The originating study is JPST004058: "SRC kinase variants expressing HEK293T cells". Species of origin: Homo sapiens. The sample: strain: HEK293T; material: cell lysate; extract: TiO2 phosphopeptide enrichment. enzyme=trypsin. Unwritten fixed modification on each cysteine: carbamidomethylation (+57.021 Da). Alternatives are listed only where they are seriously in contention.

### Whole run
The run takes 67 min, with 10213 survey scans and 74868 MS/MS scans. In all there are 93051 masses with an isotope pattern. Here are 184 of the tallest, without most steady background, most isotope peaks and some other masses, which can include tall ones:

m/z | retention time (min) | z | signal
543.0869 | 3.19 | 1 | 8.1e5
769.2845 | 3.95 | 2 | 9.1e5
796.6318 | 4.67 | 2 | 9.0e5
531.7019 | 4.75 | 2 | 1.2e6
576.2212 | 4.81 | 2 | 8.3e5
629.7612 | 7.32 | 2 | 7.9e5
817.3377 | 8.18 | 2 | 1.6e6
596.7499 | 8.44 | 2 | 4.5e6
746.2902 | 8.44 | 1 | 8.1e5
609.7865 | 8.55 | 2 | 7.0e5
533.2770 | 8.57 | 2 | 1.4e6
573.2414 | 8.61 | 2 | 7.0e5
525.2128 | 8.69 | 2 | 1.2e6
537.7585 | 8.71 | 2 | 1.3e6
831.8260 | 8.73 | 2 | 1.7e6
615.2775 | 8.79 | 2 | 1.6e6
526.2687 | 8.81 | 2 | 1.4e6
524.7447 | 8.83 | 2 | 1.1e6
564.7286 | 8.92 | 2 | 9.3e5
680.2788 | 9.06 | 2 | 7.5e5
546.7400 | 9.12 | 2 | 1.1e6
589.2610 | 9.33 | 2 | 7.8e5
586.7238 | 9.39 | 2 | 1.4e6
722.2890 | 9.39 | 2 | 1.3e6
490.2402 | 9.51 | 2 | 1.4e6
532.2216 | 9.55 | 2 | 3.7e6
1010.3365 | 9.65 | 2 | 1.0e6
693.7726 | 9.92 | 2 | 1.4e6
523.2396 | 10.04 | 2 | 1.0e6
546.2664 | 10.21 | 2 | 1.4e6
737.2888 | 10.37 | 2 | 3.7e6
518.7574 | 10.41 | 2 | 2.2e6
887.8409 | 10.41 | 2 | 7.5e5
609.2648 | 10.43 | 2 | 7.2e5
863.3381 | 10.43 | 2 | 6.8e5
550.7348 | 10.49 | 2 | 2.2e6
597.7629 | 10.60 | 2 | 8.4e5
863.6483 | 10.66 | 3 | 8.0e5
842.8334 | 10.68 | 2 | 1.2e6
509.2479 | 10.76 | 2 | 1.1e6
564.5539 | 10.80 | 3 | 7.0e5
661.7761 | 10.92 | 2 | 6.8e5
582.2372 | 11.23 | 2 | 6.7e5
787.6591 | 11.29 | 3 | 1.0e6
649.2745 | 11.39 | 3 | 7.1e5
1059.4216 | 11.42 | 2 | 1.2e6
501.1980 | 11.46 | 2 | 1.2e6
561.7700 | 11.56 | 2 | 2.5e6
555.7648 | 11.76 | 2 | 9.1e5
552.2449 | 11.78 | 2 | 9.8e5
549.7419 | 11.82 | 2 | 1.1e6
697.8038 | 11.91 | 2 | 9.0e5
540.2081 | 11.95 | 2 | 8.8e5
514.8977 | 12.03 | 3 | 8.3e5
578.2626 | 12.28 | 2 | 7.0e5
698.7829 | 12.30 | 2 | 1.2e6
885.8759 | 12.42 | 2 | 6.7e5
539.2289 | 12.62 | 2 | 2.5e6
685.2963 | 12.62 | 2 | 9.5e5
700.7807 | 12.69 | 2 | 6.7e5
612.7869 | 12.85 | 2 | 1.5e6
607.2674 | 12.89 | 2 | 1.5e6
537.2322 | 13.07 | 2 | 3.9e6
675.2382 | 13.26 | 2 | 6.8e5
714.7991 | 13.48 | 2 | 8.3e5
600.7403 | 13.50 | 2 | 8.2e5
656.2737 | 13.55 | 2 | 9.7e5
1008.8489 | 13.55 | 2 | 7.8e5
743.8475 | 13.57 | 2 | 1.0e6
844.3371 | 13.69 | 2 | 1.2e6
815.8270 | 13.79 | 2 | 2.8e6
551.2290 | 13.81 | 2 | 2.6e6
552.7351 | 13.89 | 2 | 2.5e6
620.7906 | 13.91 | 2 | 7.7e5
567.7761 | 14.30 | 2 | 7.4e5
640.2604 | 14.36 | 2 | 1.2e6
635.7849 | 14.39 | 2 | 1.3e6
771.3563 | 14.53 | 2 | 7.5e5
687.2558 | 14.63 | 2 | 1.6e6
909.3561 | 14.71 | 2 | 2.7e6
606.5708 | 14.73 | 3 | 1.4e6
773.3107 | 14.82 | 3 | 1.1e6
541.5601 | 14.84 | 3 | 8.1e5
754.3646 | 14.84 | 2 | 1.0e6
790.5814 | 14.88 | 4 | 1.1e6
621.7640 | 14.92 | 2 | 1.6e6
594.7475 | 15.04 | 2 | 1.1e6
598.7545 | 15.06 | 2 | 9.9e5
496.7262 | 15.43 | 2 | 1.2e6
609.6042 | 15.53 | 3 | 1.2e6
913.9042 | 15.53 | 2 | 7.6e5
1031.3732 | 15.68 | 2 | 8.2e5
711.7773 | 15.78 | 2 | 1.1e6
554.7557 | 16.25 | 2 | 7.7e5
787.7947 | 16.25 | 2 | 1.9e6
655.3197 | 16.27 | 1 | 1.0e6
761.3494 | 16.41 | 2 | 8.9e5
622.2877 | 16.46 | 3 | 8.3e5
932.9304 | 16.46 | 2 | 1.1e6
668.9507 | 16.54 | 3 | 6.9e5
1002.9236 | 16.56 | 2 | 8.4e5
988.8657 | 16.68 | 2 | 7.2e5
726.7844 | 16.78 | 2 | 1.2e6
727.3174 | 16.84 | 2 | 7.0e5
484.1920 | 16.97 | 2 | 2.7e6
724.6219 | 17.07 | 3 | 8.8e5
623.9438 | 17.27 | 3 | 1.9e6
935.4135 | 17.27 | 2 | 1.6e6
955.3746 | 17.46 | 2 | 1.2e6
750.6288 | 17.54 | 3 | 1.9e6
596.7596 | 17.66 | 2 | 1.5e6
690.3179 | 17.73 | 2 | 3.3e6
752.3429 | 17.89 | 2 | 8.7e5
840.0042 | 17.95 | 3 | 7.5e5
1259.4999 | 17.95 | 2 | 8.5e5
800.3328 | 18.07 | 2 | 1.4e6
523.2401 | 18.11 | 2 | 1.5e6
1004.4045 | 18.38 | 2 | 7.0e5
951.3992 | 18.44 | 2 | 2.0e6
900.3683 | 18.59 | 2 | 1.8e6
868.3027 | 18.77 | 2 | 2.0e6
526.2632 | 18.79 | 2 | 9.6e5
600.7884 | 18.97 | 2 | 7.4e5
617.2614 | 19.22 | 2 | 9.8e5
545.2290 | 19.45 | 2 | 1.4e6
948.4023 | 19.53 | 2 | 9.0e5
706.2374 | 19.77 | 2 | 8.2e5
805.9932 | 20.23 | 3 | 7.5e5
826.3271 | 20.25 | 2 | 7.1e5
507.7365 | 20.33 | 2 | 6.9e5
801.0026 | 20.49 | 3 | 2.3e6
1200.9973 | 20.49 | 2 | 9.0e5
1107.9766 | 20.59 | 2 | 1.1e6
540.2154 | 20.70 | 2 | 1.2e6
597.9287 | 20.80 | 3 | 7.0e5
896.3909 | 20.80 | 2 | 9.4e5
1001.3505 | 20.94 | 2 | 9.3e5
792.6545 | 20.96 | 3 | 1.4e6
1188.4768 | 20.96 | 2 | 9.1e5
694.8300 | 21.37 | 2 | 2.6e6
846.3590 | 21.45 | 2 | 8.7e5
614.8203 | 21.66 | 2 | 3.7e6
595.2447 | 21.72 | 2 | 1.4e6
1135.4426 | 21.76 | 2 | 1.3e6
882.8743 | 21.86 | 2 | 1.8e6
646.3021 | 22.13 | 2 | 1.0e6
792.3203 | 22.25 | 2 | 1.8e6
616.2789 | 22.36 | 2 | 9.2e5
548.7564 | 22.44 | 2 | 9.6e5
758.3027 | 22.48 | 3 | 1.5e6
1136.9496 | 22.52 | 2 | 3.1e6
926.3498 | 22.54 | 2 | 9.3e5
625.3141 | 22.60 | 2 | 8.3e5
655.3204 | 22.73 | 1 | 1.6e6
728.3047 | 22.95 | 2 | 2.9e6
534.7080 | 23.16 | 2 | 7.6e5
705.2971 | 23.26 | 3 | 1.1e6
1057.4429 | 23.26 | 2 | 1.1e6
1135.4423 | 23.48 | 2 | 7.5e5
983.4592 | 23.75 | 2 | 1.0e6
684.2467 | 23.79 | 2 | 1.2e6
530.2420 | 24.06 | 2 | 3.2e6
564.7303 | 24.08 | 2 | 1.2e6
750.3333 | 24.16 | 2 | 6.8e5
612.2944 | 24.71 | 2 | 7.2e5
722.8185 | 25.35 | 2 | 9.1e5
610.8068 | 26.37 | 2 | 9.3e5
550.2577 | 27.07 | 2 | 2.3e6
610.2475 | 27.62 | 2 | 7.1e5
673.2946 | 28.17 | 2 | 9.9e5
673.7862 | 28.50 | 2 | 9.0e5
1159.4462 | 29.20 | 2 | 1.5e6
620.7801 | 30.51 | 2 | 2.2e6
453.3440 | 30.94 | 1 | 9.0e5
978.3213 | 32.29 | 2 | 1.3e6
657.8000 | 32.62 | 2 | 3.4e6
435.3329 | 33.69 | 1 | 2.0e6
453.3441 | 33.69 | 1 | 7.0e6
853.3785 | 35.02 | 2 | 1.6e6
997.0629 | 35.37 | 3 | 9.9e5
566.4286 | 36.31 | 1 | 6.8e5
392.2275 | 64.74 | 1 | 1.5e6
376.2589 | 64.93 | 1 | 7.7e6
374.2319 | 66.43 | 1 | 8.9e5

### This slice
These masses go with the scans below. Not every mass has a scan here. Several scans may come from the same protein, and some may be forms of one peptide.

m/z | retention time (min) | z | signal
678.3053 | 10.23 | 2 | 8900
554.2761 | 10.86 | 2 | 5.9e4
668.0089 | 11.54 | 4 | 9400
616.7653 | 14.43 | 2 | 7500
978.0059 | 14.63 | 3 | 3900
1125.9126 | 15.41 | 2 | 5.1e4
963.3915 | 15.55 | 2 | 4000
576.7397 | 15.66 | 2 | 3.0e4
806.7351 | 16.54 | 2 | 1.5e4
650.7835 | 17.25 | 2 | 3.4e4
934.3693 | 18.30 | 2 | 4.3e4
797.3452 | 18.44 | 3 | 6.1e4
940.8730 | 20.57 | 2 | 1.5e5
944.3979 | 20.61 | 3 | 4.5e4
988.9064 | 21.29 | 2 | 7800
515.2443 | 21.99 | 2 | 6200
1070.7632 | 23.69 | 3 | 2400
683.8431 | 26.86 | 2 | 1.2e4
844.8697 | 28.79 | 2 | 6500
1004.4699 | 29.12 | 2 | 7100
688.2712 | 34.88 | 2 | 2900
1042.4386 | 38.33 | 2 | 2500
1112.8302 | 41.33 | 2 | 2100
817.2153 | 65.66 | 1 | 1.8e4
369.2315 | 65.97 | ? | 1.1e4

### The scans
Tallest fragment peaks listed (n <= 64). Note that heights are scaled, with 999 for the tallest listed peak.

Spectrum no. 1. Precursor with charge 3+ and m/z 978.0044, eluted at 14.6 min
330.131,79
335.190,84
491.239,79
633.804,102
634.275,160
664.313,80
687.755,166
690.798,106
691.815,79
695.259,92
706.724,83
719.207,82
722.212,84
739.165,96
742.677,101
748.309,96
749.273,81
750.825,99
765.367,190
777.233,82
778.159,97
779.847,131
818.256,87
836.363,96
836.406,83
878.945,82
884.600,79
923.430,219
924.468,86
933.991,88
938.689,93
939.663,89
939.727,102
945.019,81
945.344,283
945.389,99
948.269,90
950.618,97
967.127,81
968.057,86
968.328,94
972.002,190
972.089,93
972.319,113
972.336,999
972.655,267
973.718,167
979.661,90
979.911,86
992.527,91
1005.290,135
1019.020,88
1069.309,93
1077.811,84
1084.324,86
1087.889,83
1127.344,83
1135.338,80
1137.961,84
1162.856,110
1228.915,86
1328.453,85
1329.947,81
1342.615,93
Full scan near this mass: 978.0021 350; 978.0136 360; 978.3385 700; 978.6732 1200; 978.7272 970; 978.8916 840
Marked peaks: {"y_3 +STK": 335.190, "y_6 +AEE": 664.313, "y_7 +T": 765.367, "y_8 +A": 836.406, "y_9 +S": 923.430, "y_13^2": 690.798, "y_14^2 +D": 748.309, "b_11^2": 719.207, "b_15^2": 948.269, "b_16^2 +N": 1005.290, "b_18^2 +SA": 1084.324, "parent-98^3": 945.344, "parent-18^3": 972.002, "parent-17^3": 972.336, "int AEE": 330.131}
Sequence: NY[+79.9663]AES[+79.9663]DHSEDEDNDNNSATAEESTK (confidence 35%); else NY[+79.9663]AESDHS[+79.9663]EDEDNDNNSATAEESTK (confidence 35%); else NYAES[+79.9663]DHS[+79.9663]EDEDNDNNSATAEESTK (confidence 20%)
Too few site-determining ions to place the modification firmly.
Protein: Arginine-glutamic acid dipeptide repeats protein (RERE, Q9P2R6)

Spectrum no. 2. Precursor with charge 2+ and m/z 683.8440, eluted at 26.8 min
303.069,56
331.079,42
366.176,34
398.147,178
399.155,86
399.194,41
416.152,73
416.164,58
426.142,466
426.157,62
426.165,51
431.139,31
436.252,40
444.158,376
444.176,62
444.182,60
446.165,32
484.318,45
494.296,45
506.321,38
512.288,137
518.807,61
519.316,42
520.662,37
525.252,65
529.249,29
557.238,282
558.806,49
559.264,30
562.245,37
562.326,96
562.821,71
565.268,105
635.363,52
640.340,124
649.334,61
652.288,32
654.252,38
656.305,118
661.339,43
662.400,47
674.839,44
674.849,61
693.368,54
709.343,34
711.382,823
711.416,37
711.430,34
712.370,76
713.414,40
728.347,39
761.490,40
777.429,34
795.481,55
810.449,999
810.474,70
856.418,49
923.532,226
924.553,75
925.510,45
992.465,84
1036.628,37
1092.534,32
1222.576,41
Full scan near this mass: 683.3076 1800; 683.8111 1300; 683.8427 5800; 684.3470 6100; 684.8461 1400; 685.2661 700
Marked peaks: {"y_4": 512.288, "y_5 +Q": 640.340, "y_6 +A": 711.382, "y_7 +V": 810.449, "y_8 +I": 923.532, "y_9 +L": 1036.628, "y_9^2": 518.807, "y_10^2 +S": 562.326, "b_3 +Y[+79.9663]SL": 444.158, "b_4 +I": 557.238, "b_5 +V": 656.305, "b_8 +AQH": 992.465, "y_6-18": 693.368, "b_3-18": 426.142, "b_6-18": 709.343, "a_2": 303.069, "a_3": 416.152, "parent-18^2": 674.839, "int HVE": 366.176}
Sequence: Y[+79.9663]SLIVAQHVEK (confidence 99%)
Protein: Golgin subfamily A member 4 (GOLGA4, Q13439)

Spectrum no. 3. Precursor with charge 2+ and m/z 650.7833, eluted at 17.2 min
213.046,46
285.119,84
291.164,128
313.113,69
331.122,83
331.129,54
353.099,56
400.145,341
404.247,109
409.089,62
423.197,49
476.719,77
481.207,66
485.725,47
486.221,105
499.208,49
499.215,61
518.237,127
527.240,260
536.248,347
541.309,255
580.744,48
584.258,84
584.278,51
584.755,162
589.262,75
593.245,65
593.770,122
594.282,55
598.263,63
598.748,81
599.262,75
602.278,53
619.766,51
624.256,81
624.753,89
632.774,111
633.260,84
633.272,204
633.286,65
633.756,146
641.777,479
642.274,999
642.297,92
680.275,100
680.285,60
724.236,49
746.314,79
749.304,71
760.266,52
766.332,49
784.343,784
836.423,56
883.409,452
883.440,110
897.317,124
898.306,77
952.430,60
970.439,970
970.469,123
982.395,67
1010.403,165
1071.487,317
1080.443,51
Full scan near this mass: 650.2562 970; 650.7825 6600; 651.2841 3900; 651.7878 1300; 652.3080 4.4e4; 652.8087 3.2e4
Marked peaks: {"y_3 +SGK": 291.164, "y_4 +I": 404.247, "y_5 +H": 541.309, "y_6 +Y[+79.9663]": 784.343, "y_7 +V": 883.409, "y_8 +S": 970.439, "y_8^2": 485.725, "y_9 +T": 1071.487, "y_9^2": 536.248, "b_3 +DNT": 331.122, "b_6 +SVY[+79.9663]": 760.266, "b_7 +H": 897.317, "b_8 +I": 1010.403, "y_6-18": 766.332, "y_8-18": 952.430, "y_8-18^2": 476.719, "y_9-18^2": 527.240, "y_10-18^2": 584.258, "y_10-17^2": 584.755, "b_3-18": 313.113, "b_4-18": 400.145, "b_5-18": 499.215, "parent-18^2": 641.777, "parent-17^2": 642.274, "int VY[+79.9663]HI": 593.245}
Sequence: DNTSVY[+79.9663]HISGK (confidence 99%)
Protein: Structural maintenance of chromosomes protein 4 (SMC4, Q9NTJ3)

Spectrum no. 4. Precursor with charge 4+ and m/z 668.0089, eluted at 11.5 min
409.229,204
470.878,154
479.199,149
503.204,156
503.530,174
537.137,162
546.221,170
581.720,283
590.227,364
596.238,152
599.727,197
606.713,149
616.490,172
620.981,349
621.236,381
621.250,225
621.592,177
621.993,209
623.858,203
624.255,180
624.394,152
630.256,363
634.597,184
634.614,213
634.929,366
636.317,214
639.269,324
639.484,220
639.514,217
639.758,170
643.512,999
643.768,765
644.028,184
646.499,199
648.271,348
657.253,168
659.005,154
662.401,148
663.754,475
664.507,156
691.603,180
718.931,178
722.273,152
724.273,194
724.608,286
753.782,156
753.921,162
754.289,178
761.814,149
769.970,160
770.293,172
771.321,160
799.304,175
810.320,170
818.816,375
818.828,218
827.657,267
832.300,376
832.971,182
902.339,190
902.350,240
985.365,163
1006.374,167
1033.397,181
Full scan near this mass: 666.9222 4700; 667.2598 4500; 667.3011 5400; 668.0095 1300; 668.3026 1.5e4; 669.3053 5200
Marked peaks: {"y_3 +PHR": 409.229, "y_11^2": 754.289, "y_11^3": 503.204, "y_12^2 +E": 818.816, "y_12^3": 546.221, "y_15^2 +DEM": 1006.374, "y_20^3": 827.657, "b_9": 902.350, "b_10 +M": 1033.397, "b_11^2 +E": 581.720, "b_21^3": 832.300, "parent-98^4": 643.512, "parent-17^4": 663.754, "parent-98^4+i": 643.768}
Sequence: STSSHGTDEMESSSY[+79.9663]RDRS[+79.9663]PHR (confidence 25%); else STSSHGTDEMESSS[+79.9663]YRDRS[+79.9663]PHR (confidence 10%); else STSSHGTDEMESS[+79.9663]SYRDRS[+79.9663]PHR (confidence 10%); else STSSHGTDEMES[+79.9663]SSYRDRS[+79.9663]PHR (confidence 10%)
Too few site-determining ions to place the modification firmly.
Protein: PHD finger protein 6 (PHF6, Q8IWS0), if the peptide is right

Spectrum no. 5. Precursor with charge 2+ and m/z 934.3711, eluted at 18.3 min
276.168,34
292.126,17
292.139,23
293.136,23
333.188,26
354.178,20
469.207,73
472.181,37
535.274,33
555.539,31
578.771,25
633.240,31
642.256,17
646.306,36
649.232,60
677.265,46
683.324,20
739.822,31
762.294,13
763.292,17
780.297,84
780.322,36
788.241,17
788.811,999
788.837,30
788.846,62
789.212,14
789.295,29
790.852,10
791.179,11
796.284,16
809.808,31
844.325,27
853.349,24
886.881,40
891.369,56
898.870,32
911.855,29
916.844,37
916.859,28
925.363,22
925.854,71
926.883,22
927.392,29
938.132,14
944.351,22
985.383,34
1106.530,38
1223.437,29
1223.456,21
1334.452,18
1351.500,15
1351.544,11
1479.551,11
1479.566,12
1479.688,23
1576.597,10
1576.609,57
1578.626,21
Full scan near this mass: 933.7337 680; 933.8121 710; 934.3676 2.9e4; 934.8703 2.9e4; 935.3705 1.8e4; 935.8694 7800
Marked peaks: {"y_2 +TR": 276.168, "y_3 +G": 333.188, "y_5 +GY[+79.9663]": 633.240, "y_6 +E": 762.294, "y_10": 1223.437, "y_11 +Q": 1351.500, "y_12 +Q": 1479.551, "y_13 +P": 1576.609, "y_13^2": 788.811, "b_2 +YQ": 292.126, "b_7": 891.369, "y_13-17^2": 780.297, "y_14-17^2": 844.325, "parent-18^2": 925.363, "parent-17^2": 925.854, "int QPQ": 354.178, "int PQQD": 469.207}
Sequence: YQPQQDMSQEGY[+79.9663]GTR (confidence 95%)
Protein: AT-rich interactive domain-containing protein 1B (ARID1B, Q8NFD5)

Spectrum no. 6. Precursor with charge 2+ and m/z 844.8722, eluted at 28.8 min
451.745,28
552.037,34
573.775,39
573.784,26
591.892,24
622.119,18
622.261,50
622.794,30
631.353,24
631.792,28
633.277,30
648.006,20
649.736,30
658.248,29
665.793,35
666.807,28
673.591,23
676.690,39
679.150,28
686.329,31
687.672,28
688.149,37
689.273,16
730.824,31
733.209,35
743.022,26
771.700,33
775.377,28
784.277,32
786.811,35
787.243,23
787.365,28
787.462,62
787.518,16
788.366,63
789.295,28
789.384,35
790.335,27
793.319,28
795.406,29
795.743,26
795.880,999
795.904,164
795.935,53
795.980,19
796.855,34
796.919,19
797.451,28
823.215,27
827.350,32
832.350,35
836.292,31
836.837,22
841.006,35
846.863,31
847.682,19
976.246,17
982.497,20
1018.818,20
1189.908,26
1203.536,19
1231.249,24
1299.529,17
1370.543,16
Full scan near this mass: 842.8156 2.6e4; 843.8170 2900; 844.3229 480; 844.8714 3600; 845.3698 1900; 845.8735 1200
Marked peaks: {"y_5": 631.353, "y_6 +R": 787.462, "y_7^2 +D": 451.745, "y_9^2 +ED": 573.775, "b_6": 787.243, "b_10": 1299.529, "y_11-98^2": 665.793, "b_6-98": 689.273, "parent-98^2": 795.880}
Sequence: LFS[+79.9663]DEDDRQINTR (confidence 99%)
Protein: Protein lin-9 homolog (LIN9, Q5TKA1)

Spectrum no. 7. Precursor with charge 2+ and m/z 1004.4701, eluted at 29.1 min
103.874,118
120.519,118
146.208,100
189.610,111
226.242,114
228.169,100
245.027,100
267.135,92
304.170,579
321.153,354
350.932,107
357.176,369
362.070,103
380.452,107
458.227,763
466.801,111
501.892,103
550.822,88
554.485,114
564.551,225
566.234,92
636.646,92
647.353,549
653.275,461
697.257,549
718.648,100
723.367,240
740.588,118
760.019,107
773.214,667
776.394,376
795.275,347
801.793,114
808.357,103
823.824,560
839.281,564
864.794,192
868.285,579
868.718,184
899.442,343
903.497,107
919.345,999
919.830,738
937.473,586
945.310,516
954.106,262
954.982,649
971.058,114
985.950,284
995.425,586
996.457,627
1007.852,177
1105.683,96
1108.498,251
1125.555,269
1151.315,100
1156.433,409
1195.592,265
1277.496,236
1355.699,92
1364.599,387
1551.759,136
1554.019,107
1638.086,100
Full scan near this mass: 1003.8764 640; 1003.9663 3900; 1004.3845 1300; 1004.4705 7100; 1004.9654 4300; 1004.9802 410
Marked peaks: no ion series assigned
Sequence: none found

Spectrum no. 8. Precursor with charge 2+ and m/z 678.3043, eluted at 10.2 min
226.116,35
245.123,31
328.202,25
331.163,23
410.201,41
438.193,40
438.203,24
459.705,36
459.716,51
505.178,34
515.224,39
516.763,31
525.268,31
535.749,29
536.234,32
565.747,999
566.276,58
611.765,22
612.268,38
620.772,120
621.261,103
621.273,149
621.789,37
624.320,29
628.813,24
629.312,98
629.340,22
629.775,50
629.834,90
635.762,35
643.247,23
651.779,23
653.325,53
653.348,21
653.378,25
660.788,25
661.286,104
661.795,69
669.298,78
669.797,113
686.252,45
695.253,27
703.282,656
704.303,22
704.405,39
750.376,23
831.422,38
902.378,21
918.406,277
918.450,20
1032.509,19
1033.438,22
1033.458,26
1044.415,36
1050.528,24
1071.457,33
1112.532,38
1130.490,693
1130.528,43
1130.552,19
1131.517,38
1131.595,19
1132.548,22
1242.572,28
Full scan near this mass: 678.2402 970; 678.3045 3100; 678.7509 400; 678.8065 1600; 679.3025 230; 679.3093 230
Marked peaks: {"y_3 +Y[+79.9663]SR": 505.178, "y_5 +PT": 703.282, "y_7 +SK": 918.406, "y_7^2": 459.705, "y_8 +D": 1033.438, "y_9 +P": 1130.490, "y_9^2": 565.747, "y_10^2 +Q": 629.775, "b_2 +PQ": 226.116, "b_4 +PD": 438.203, "b_6 +SK": 653.325, "b_7 +P": 750.376, "y_2-17": 245.123, "y_5-17": 686.252, "y_10-18^2": 620.772, "y_10-17^2": 621.261, "a_4": 410.201, "parent-98^2": 629.312, "parent-18^2": 669.298, "parent-17^2": 669.797, "int DSK": 331.163, "int PDSKP": 525.268, "y_10-18^2+i": 621.273}
Sequence: PQPDSKPTY[+79.9663]SR (confidence 98%)
Protein: Bromodomain adjacent to zinc finger domain protein 1A (BAZ1A, Q9NRL2)

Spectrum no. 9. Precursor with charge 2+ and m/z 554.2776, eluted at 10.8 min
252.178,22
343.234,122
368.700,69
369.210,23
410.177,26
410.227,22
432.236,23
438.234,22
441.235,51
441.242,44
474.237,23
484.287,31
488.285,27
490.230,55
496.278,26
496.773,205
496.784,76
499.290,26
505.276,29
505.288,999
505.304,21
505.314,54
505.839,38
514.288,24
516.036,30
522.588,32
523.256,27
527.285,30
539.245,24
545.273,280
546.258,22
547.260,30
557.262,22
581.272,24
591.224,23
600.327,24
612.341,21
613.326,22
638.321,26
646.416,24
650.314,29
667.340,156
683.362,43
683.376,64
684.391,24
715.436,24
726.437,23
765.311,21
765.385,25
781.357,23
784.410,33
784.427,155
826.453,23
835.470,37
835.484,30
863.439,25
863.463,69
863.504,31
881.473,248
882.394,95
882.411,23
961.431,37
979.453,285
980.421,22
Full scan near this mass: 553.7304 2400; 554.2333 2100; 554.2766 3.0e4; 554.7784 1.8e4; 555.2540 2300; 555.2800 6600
Marked peaks: {"y_3 +PVK": 343.234, "y_5 +AS[+79.9663]": 581.272, "y_7 +AE": 781.357, "y_8 +T": 882.394, "y_9 +P": 979.453, "y_9^2": 490.230, "b_5": 527.285, "b_7 +AS[+79.9663]": 765.311, "b_9 +PV": 961.431, "y_6-98": 612.341, "y_7-98": 683.376, "y_8-98": 784.427, "y_9-98": 881.473, "y_9-98^2": 441.242, "b_7-98": 667.340, "b_9-98": 863.463, "b_9-98^2": 432.236, "a_5": 499.290, "parent-98^2": 505.288, "parent-18^2": 545.273}
Sequence: KPTAEAS[+79.9663]PVK (confidence 99%)
Protein: Uncharacterized protein C15orf39 (C15orf39, Q6ZRI6)

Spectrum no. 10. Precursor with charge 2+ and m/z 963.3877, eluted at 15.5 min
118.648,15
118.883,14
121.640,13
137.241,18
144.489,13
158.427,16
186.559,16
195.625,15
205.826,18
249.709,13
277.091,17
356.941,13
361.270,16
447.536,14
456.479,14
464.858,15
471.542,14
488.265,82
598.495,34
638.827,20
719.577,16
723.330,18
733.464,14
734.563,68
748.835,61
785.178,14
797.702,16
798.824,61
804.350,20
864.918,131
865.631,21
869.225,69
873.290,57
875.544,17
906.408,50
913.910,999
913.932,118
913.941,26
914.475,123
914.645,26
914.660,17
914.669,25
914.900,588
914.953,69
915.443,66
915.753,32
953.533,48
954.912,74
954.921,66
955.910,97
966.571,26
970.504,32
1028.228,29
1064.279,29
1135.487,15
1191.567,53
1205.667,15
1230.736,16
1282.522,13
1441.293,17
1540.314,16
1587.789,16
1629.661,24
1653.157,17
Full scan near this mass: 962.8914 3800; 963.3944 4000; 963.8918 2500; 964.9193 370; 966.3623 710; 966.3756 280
Marked peaks: no ion series assigned
Sequence: unknown

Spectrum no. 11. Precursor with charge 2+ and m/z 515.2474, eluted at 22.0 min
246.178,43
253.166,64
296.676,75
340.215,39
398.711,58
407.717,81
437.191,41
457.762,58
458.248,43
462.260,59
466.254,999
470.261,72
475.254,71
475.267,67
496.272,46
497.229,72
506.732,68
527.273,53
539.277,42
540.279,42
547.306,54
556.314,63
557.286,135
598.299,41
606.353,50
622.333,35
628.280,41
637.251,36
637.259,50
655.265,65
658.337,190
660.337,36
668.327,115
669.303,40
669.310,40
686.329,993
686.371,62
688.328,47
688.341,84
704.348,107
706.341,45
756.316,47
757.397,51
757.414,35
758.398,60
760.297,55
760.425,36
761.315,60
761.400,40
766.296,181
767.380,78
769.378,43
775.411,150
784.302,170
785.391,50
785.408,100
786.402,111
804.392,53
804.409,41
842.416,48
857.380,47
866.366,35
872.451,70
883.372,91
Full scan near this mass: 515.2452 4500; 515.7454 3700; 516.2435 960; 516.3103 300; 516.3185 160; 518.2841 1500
Marked peaks: {"y_2 +VK": 246.178, "y_4 +SE": 462.260, "y_6 +S[+79.9663]M": 760.297, "b_3 +RLS[+79.9663]": 437.191, "b_5 +MS": 655.265, "b_6 +E": 784.302, "b_7 +V": 883.372, "y_7-98": 775.411, "b_2-17": 253.166, "b_4-98": 470.261, "b_5-98": 557.286, "b_5-18": 637.251, "b_6-98": 686.329, "b_6-18": 766.296, "b_7-98": 785.391, "a_6": 756.316, "parent-98^2": 466.254, "parent-17^2": 506.732}
Sequence: RLS[+79.9663]MSEVK (confidence 98%)
Protein: Disks large homolog 5 (DLG5, Q8TDM6)

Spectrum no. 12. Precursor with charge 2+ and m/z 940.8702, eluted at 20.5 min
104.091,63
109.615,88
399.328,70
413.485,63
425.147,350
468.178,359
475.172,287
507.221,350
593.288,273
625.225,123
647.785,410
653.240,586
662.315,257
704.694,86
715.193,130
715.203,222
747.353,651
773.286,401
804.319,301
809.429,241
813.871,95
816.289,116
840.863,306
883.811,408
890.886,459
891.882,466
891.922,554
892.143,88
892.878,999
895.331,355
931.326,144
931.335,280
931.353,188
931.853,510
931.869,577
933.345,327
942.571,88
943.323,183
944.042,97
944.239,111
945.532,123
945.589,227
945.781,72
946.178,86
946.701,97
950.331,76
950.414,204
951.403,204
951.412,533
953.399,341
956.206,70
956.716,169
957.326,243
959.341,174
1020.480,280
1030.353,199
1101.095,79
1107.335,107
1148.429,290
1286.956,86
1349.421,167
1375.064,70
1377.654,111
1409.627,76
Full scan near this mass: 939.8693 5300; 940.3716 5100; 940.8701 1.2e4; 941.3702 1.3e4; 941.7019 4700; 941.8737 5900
Marked peaks: {"y_4": 507.221, "y_8": 950.414, "b_6": 653.240, "b_7 +Y": 816.289, "b_8 +D": 931.335, "parent-98^2": 891.882, "parent-18^2": 931.869}
Sequence: GRSS[+79.9663]NAYDPSQMCAEK (confidence 50%); else GRS[+79.9663]SNAYDPSQMCAEK (confidence 30%); else GRSSNAY[+79.9663]DPSQMCAEK (confidence 10%)
Too few site-determining ions to place the modification firmly.
Protein: Bromodomain adjacent to zinc finger domain protein 1A (BAZ1A, Q9NRL2)

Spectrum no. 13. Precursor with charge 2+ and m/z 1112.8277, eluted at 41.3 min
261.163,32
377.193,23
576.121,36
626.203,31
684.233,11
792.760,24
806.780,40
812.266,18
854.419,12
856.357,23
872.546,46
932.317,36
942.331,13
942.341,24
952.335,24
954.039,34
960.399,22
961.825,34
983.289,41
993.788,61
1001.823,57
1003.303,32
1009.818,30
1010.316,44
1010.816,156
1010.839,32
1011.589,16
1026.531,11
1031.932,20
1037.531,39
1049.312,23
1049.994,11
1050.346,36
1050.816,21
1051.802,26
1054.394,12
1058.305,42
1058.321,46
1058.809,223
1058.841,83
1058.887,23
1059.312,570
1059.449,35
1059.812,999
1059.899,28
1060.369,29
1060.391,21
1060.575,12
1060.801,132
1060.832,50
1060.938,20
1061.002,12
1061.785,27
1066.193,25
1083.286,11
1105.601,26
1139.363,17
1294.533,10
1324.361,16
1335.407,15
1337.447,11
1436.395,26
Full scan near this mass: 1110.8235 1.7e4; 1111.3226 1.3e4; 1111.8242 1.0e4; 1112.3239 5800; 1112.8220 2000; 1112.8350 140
Marked peaks: no ion series assigned
Sequence: no peptide assigned

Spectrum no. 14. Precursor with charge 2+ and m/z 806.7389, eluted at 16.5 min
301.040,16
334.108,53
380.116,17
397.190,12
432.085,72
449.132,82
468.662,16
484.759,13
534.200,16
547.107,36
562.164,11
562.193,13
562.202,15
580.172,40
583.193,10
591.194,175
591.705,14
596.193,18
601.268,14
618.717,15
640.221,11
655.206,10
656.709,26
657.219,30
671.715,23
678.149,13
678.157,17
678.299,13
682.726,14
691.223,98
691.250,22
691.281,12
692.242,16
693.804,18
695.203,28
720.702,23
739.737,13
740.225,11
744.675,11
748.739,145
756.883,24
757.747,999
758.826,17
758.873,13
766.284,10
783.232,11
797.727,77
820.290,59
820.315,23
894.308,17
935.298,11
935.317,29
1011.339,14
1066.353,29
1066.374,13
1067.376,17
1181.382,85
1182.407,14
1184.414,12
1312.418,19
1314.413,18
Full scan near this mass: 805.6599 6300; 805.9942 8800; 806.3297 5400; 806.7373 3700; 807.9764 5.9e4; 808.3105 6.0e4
Marked peaks: {"y_2 +S[+79.9663]D": 301.040, "y_3 +M": 432.085, "y_4 +D": 547.107, "y_5 +M": 678.149, "y_11^2": 720.702, "b_5": 562.202, "b_6 +E": 691.250, "b_7 +E": 820.290, "b_8 +D": 935.317, "b_9 +M": 1066.353, "b_10 +D": 1181.382, "b_10^2": 591.194, "b_11 +M": 1312.418, "b_11^2": 656.709, "b_12^2 +S[+79.9663]": 740.225, "y_3-98": 334.108, "y_4-98": 449.132, "y_5-98": 580.172, "y_6-98": 695.203, "y_11-98^2": 671.715, "b_12-98^2": 691.223, "parent-98^2": 757.747, "parent-18^2": 797.727}
Sequence: GDDHHEEDMDMS[+79.9663]D (confidence 99%)
Protein: Serine/arginine-rich splicing factor 11 (SRSF11, Q05519)

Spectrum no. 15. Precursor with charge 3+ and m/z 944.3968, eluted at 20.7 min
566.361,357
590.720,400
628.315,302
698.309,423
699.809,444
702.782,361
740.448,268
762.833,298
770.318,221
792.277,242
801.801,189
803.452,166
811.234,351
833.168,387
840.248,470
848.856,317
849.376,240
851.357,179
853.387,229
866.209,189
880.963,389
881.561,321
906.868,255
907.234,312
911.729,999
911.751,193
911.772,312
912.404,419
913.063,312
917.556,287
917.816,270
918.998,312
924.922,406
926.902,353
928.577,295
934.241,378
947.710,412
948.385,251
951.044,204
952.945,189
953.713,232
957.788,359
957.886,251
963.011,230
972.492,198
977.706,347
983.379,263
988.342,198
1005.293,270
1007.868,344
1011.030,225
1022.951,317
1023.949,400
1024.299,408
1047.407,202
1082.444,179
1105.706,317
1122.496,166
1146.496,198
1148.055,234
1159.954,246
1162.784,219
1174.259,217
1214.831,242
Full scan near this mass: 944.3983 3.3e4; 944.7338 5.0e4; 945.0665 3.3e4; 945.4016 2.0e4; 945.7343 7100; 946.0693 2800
Marked peaks: {"y_8": 948.385, "b_5": 628.315, "b_12^2": 698.309, "b_16^2": 849.376, "b_17^2 +D": 906.868, "y_23-98^2": 1146.496, "parent-98^3": 911.729}
Sequence: RREEGPPPPS[+79.9663]PDGASSDAEPEPPS[+79.9663]GR (confidence 30%); else RREEGPPPPS[+79.9663]PDGAS[+79.9663]SDAEPEPPSGR (confidence 10%); else RREEGPPPPS[+79.9663]PDGASS[+79.9663]DAEPEPPSGR (confidence 10%)
Too few site-determining ions to place the modification firmly.
Protein: Structural maintenance of chromosomes protein 4 (SMC4, Q9NTJ3), if the peptide is right

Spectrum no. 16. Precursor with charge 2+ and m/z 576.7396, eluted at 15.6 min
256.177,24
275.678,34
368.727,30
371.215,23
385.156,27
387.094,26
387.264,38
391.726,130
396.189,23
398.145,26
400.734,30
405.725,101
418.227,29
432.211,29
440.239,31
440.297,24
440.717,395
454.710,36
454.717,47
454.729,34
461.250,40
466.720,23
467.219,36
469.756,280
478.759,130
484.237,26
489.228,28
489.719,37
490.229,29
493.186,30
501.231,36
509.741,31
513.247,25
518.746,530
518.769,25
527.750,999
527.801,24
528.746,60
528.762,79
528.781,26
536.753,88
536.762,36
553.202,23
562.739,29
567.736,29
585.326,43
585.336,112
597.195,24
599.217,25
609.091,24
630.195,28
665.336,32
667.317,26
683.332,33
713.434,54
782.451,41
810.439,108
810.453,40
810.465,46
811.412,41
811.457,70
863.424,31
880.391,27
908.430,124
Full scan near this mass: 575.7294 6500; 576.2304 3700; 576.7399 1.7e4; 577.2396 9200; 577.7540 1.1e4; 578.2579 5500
Marked peaks: {"y_6": 811.412, "b_5": 599.217, "y_2-18": 256.177, "y_5-98": 585.336, "y_6-98": 713.434, "y_7-98^2": 440.717, "y_8-98^2": 484.237, "b_5-98": 501.231, "b_8-98": 880.391, "parent-98^2": 527.750, "parent-18^2": 567.736}
Sequence: SSS[+79.9663]KES[+79.9663]LVR (confidence 50%); else SS[+79.9663]SKES[+79.9663]LVR (confidence 35%); else S[+79.9663]SSKES[+79.9663]LVR (confidence 15%)
Too few site-determining ions to place the modification firmly.
Protein: Golgin subfamily A member 4 (GOLGA4, Q13439)

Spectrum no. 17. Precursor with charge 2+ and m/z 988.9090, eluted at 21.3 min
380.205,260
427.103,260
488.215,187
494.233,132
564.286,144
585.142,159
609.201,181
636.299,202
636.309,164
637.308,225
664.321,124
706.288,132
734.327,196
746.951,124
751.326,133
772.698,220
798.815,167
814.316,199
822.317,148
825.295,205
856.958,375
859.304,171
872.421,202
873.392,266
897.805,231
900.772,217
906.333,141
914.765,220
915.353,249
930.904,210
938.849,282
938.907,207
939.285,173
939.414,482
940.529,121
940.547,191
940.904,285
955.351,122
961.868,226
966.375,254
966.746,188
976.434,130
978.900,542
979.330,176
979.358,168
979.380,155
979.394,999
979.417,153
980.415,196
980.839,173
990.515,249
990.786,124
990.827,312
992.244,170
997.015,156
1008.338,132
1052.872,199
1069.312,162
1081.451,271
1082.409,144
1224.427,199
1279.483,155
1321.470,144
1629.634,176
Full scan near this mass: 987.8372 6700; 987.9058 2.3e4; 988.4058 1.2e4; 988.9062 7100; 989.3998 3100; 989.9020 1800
Marked peaks: no ion series assigned
Sequence: no reliable match

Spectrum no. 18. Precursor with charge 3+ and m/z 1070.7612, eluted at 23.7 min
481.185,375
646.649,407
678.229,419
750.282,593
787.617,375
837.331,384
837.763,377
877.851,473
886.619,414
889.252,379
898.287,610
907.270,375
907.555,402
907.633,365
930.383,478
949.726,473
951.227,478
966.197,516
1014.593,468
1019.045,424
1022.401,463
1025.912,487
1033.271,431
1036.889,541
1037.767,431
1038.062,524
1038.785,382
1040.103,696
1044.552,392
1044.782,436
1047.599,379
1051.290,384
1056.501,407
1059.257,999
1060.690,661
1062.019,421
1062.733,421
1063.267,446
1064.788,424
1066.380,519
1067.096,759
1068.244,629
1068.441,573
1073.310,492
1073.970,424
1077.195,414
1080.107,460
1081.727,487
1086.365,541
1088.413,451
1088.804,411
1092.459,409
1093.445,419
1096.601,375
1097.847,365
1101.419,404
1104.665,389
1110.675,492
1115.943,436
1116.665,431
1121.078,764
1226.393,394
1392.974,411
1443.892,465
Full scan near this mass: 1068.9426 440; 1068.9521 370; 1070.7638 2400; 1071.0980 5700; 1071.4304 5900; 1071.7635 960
Marked peaks: no ion series assigned
Sequence: unassigned

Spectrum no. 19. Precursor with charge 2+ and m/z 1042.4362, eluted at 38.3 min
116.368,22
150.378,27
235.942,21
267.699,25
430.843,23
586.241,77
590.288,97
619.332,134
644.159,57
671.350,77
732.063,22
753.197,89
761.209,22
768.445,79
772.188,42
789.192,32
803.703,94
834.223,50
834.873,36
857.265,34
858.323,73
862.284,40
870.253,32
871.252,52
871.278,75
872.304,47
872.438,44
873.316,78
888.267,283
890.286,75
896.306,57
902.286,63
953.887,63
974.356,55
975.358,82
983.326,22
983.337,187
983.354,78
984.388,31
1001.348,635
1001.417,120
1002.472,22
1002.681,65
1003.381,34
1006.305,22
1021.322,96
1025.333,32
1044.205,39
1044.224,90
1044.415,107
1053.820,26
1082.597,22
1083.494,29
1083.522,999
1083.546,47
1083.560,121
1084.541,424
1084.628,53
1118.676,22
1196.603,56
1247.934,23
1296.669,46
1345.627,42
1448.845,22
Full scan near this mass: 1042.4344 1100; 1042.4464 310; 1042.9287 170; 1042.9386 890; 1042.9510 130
Marked peaks: {"y_5": 671.350, "y_9": 1083.522, "y_10 +I": 1196.603, "b_6": 789.192, "b_7 +V": 888.267, "b_8 +I": 1001.348, "y_10-17^2": 590.288, "b_7-18": 870.253, "b_8-18": 983.337}
Sequence: EGDDY[+79.9663]EVIPNSNFYVSR (confidence 90%)
Protein: Structural maintenance of chromosomes protein 4 (SMC4, Q9NTJ3)

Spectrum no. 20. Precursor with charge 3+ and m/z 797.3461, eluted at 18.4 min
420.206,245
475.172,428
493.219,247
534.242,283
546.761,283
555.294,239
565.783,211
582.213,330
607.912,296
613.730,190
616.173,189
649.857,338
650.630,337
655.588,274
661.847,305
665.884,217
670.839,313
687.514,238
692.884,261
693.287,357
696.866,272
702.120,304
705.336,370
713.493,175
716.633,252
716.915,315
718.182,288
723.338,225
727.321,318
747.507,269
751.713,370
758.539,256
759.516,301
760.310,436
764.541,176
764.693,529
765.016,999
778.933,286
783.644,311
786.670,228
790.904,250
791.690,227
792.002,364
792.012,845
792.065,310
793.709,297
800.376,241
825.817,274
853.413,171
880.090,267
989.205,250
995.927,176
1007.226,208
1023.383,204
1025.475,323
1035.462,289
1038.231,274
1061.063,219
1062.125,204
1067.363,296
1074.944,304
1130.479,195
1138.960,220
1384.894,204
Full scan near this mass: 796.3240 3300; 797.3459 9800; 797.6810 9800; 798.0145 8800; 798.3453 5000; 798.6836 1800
Marked peaks: {"y_9^2": 546.761, "y_13^2": 800.376, "y_18^3": 716.633, "y_19^2 +E": 1138.960, "y_12-17^2": 723.338, "y_18-98^2": 1025.475, "y_19-17^2": 1130.479, "parent-98^3": 764.693}
Sequence: LEASDCDHQQNS[+79.9663]PTLERPGR (confidence 50%); else LEASDCDHQQNSPT[+79.9663]LERPGR (confidence 10%)
Too few site-determining ions to place the modification firmly.
Protein: Nicotinamide/nicotinic acid mononucleotide adenylyltransferase 1 (NMNAT1, Q9HAN9), if the peptide is right

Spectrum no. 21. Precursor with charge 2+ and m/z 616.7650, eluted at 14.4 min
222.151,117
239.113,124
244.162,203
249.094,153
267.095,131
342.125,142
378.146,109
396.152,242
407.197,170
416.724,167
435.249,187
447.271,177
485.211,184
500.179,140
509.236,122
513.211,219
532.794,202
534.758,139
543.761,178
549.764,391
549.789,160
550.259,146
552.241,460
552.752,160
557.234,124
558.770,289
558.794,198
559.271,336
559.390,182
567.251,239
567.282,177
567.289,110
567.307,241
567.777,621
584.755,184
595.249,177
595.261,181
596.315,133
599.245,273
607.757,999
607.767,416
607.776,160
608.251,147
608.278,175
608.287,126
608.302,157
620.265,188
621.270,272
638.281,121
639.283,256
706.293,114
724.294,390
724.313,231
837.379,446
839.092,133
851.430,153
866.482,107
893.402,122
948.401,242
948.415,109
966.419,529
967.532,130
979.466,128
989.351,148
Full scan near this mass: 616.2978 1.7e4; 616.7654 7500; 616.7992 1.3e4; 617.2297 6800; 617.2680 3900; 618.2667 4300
Marked peaks: {"y_2 +PK": 244.162, "y_5 +PSS[+79.9663]": 595.249, "y_6 +E": 724.294, "y_7 +L": 837.379, "y_8 +E": 966.419, "y_9^2 +H": 552.241, "b_3 +EHE": 396.152, "b_4 +L": 509.236, "b_5 +E": 638.281, "b_8 +PSS[+79.9663]": 989.351, "y_8-18": 948.401, "b_2-18": 249.094, "b_3-18": 378.146, "b_5-18": 620.265, "a_2": 239.113, "parent-98^2": 567.777, "parent-18^2": 607.757, "parent-17^2": 608.251}
Sequence: EHELEPSS[+79.9663]PK (confidence 70%); else EHELEPS[+79.9663]SPK (confidence 30%)
Too few site-determining ions to place the modification firmly.
Protein: PHD finger protein 6 (PHF6, Q8IWS0)

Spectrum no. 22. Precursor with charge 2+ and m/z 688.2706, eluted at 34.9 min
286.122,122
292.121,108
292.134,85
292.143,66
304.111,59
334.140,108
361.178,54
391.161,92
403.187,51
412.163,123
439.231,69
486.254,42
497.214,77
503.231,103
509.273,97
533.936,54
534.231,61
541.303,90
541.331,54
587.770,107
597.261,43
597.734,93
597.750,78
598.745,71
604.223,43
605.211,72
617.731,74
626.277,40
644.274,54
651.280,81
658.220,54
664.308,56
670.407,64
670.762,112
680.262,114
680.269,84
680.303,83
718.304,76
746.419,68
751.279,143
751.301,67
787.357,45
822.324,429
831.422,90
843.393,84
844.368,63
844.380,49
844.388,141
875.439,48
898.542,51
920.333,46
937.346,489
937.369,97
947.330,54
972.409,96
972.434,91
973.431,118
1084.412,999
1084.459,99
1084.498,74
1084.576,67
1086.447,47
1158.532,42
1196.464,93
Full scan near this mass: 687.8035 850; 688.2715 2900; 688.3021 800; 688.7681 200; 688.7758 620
Marked peaks: {"y_3 +GER": 361.178, "y_4 +Y[+79.9663]": 604.223, "y_5 +F": 751.279, "y_6 +A": 822.324, "y_7 +D": 937.346, "y_8 +F": 1084.412, "b_2 +YQ": 292.134, "y_7-17": 920.333, "y_9-18^2": 597.734, "int FDA": 334.140, "int QFD": 391.161}
Sequence: YQFDAFY[+79.9663]GER (confidence 99%)
Protein: Kinesin-like protein KIF22 (KIF22, Q14807)

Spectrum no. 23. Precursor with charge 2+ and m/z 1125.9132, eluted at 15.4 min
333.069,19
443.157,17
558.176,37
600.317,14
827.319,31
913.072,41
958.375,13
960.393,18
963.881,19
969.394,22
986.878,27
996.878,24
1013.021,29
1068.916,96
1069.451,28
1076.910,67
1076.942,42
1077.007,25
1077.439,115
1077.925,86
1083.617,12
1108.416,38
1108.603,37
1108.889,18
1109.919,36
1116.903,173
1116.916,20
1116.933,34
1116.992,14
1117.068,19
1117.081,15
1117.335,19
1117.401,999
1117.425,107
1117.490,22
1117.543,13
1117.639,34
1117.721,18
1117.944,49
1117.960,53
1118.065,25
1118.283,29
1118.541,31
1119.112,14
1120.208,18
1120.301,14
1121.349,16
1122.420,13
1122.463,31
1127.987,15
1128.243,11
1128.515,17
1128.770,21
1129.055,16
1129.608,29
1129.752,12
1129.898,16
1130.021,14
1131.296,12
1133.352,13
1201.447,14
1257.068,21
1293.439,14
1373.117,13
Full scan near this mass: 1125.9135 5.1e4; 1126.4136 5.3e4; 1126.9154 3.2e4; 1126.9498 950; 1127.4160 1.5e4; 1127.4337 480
Marked peaks: {"y_3 +S[+79.9663]EK": 443.157, "y_4 +D": 558.176, "y_10": 1293.439, "b_5": 600.317, "b_7 +Y[+79.9663]D": 958.375, "parent-98^2": 1076.910, "parent-18^2": 1116.903, "parent-17^2": 1117.401}
Sequence: QVTRDY[+79.9663]DEEEQGYDS[+79.9663]EK (confidence 65%); else QVTRDY[+79.9663]DEEEQGY[+79.9663]DSEK (confidence 15%); else QVT[+79.9663]RDYDEEEQGYDS[+79.9663]EK (confidence 5%)
Too few site-determining ions to place the modification firmly.
Protein: Serine/arginine-rich splicing factor 11 (SRSF11, Q05519)

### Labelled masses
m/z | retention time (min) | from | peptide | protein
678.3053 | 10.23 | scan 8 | PQPDSKPTY[+79.9663]SR | BAZ1A
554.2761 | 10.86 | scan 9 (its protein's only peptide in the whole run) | KPTAEAS[+79.9663]PVK | C15orf39 (rests on one peptide)
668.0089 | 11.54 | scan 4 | STSSHGTDEMESSSY[+79.9663]RDRS[+79.9663]PHR (only a guess) | PHF6, if the peptide is right
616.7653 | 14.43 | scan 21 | EHELEPSS[+79.9663]PK (site uncertain) | PHF6
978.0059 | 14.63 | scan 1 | NY[+79.9663]AES[+79.9663]DHSEDEDNDNNSATAEESTK (site uncertain) | RERE
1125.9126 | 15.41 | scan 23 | QVTRDY[+79.9663]DEEEQGYDS[+79.9663]EK (site uncertain) | SRSF11
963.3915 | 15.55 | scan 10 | unlabelled | -
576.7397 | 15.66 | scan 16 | SSS[+79.9663]KES[+79.9663]LVR (site uncertain) | GOLGA4
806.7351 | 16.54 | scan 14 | GDDHHEEDMDMS[+79.9663]D | SRSF11
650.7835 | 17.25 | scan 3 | DNTSVY[+79.9663]HISGK | SMC4
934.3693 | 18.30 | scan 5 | YQPQQDMSQEGY[+79.9663]GTR | ARID1B
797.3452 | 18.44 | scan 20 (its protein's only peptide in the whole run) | LEASDCDHQQNS[+79.9663]PTLERPGR (only a guess) | NMNAT1, if the peptide is right (rests on one peptide)
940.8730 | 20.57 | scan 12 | GRSS[+79.9663]NAYDPSQMCAEK (site uncertain) | BAZ1A
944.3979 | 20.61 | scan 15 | RREEGPPPPS[+79.9663]PDGASSDAEPEPPS[+79.9663]GR (only a guess) | SMC4, if the peptide is right
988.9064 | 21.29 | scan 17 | unlabelled | -
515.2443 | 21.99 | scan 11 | RLS[+79.9663]MSEVK | DLG5
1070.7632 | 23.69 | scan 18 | unlabelled | -
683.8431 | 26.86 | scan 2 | Y[+79.9663]SLIVAQHVEK | GOLGA4
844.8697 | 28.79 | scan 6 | LFS[+79.9663]DEDDRQINTR | LIN9
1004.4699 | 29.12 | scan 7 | unlabelled | -
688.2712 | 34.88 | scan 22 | YQFDAFY[+79.9663]GER | KIF22
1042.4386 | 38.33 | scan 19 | EGDDY[+79.9663]EVIPNSNFYVSR | SMC4
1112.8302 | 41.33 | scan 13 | unlabelled | -
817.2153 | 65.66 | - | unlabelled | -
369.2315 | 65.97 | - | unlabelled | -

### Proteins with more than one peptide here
- Scans 2 and 16: 2 peptides of Golgin subfamily A member 4 (GOLGA4, Q13439). These scans cover residues 87-95 and 1808-1818 of its 2230 residues.
- Scans 3 and 19: 2 peptides of Structural maintenance of chromosomes protein 4 (SMC4, Q9NTJ3). These scans cover residues 171-187 and 192-202 of its 1288 residues. Scan 15 may belong here too.
- Scans 8 and 12: 2 peptides of Bromodomain adjacent to zinc finger domain protein 1A (BAZ1A, Q9NRL2). These scans cover residues 947-973 of its 1556 residues.
- Scans 14 and 23: 2 peptides of Serine/arginine-rich splicing factor 11 (SRSF11, Q05519). These scans cover residues 420-436 and 472-484 of its 484 residues.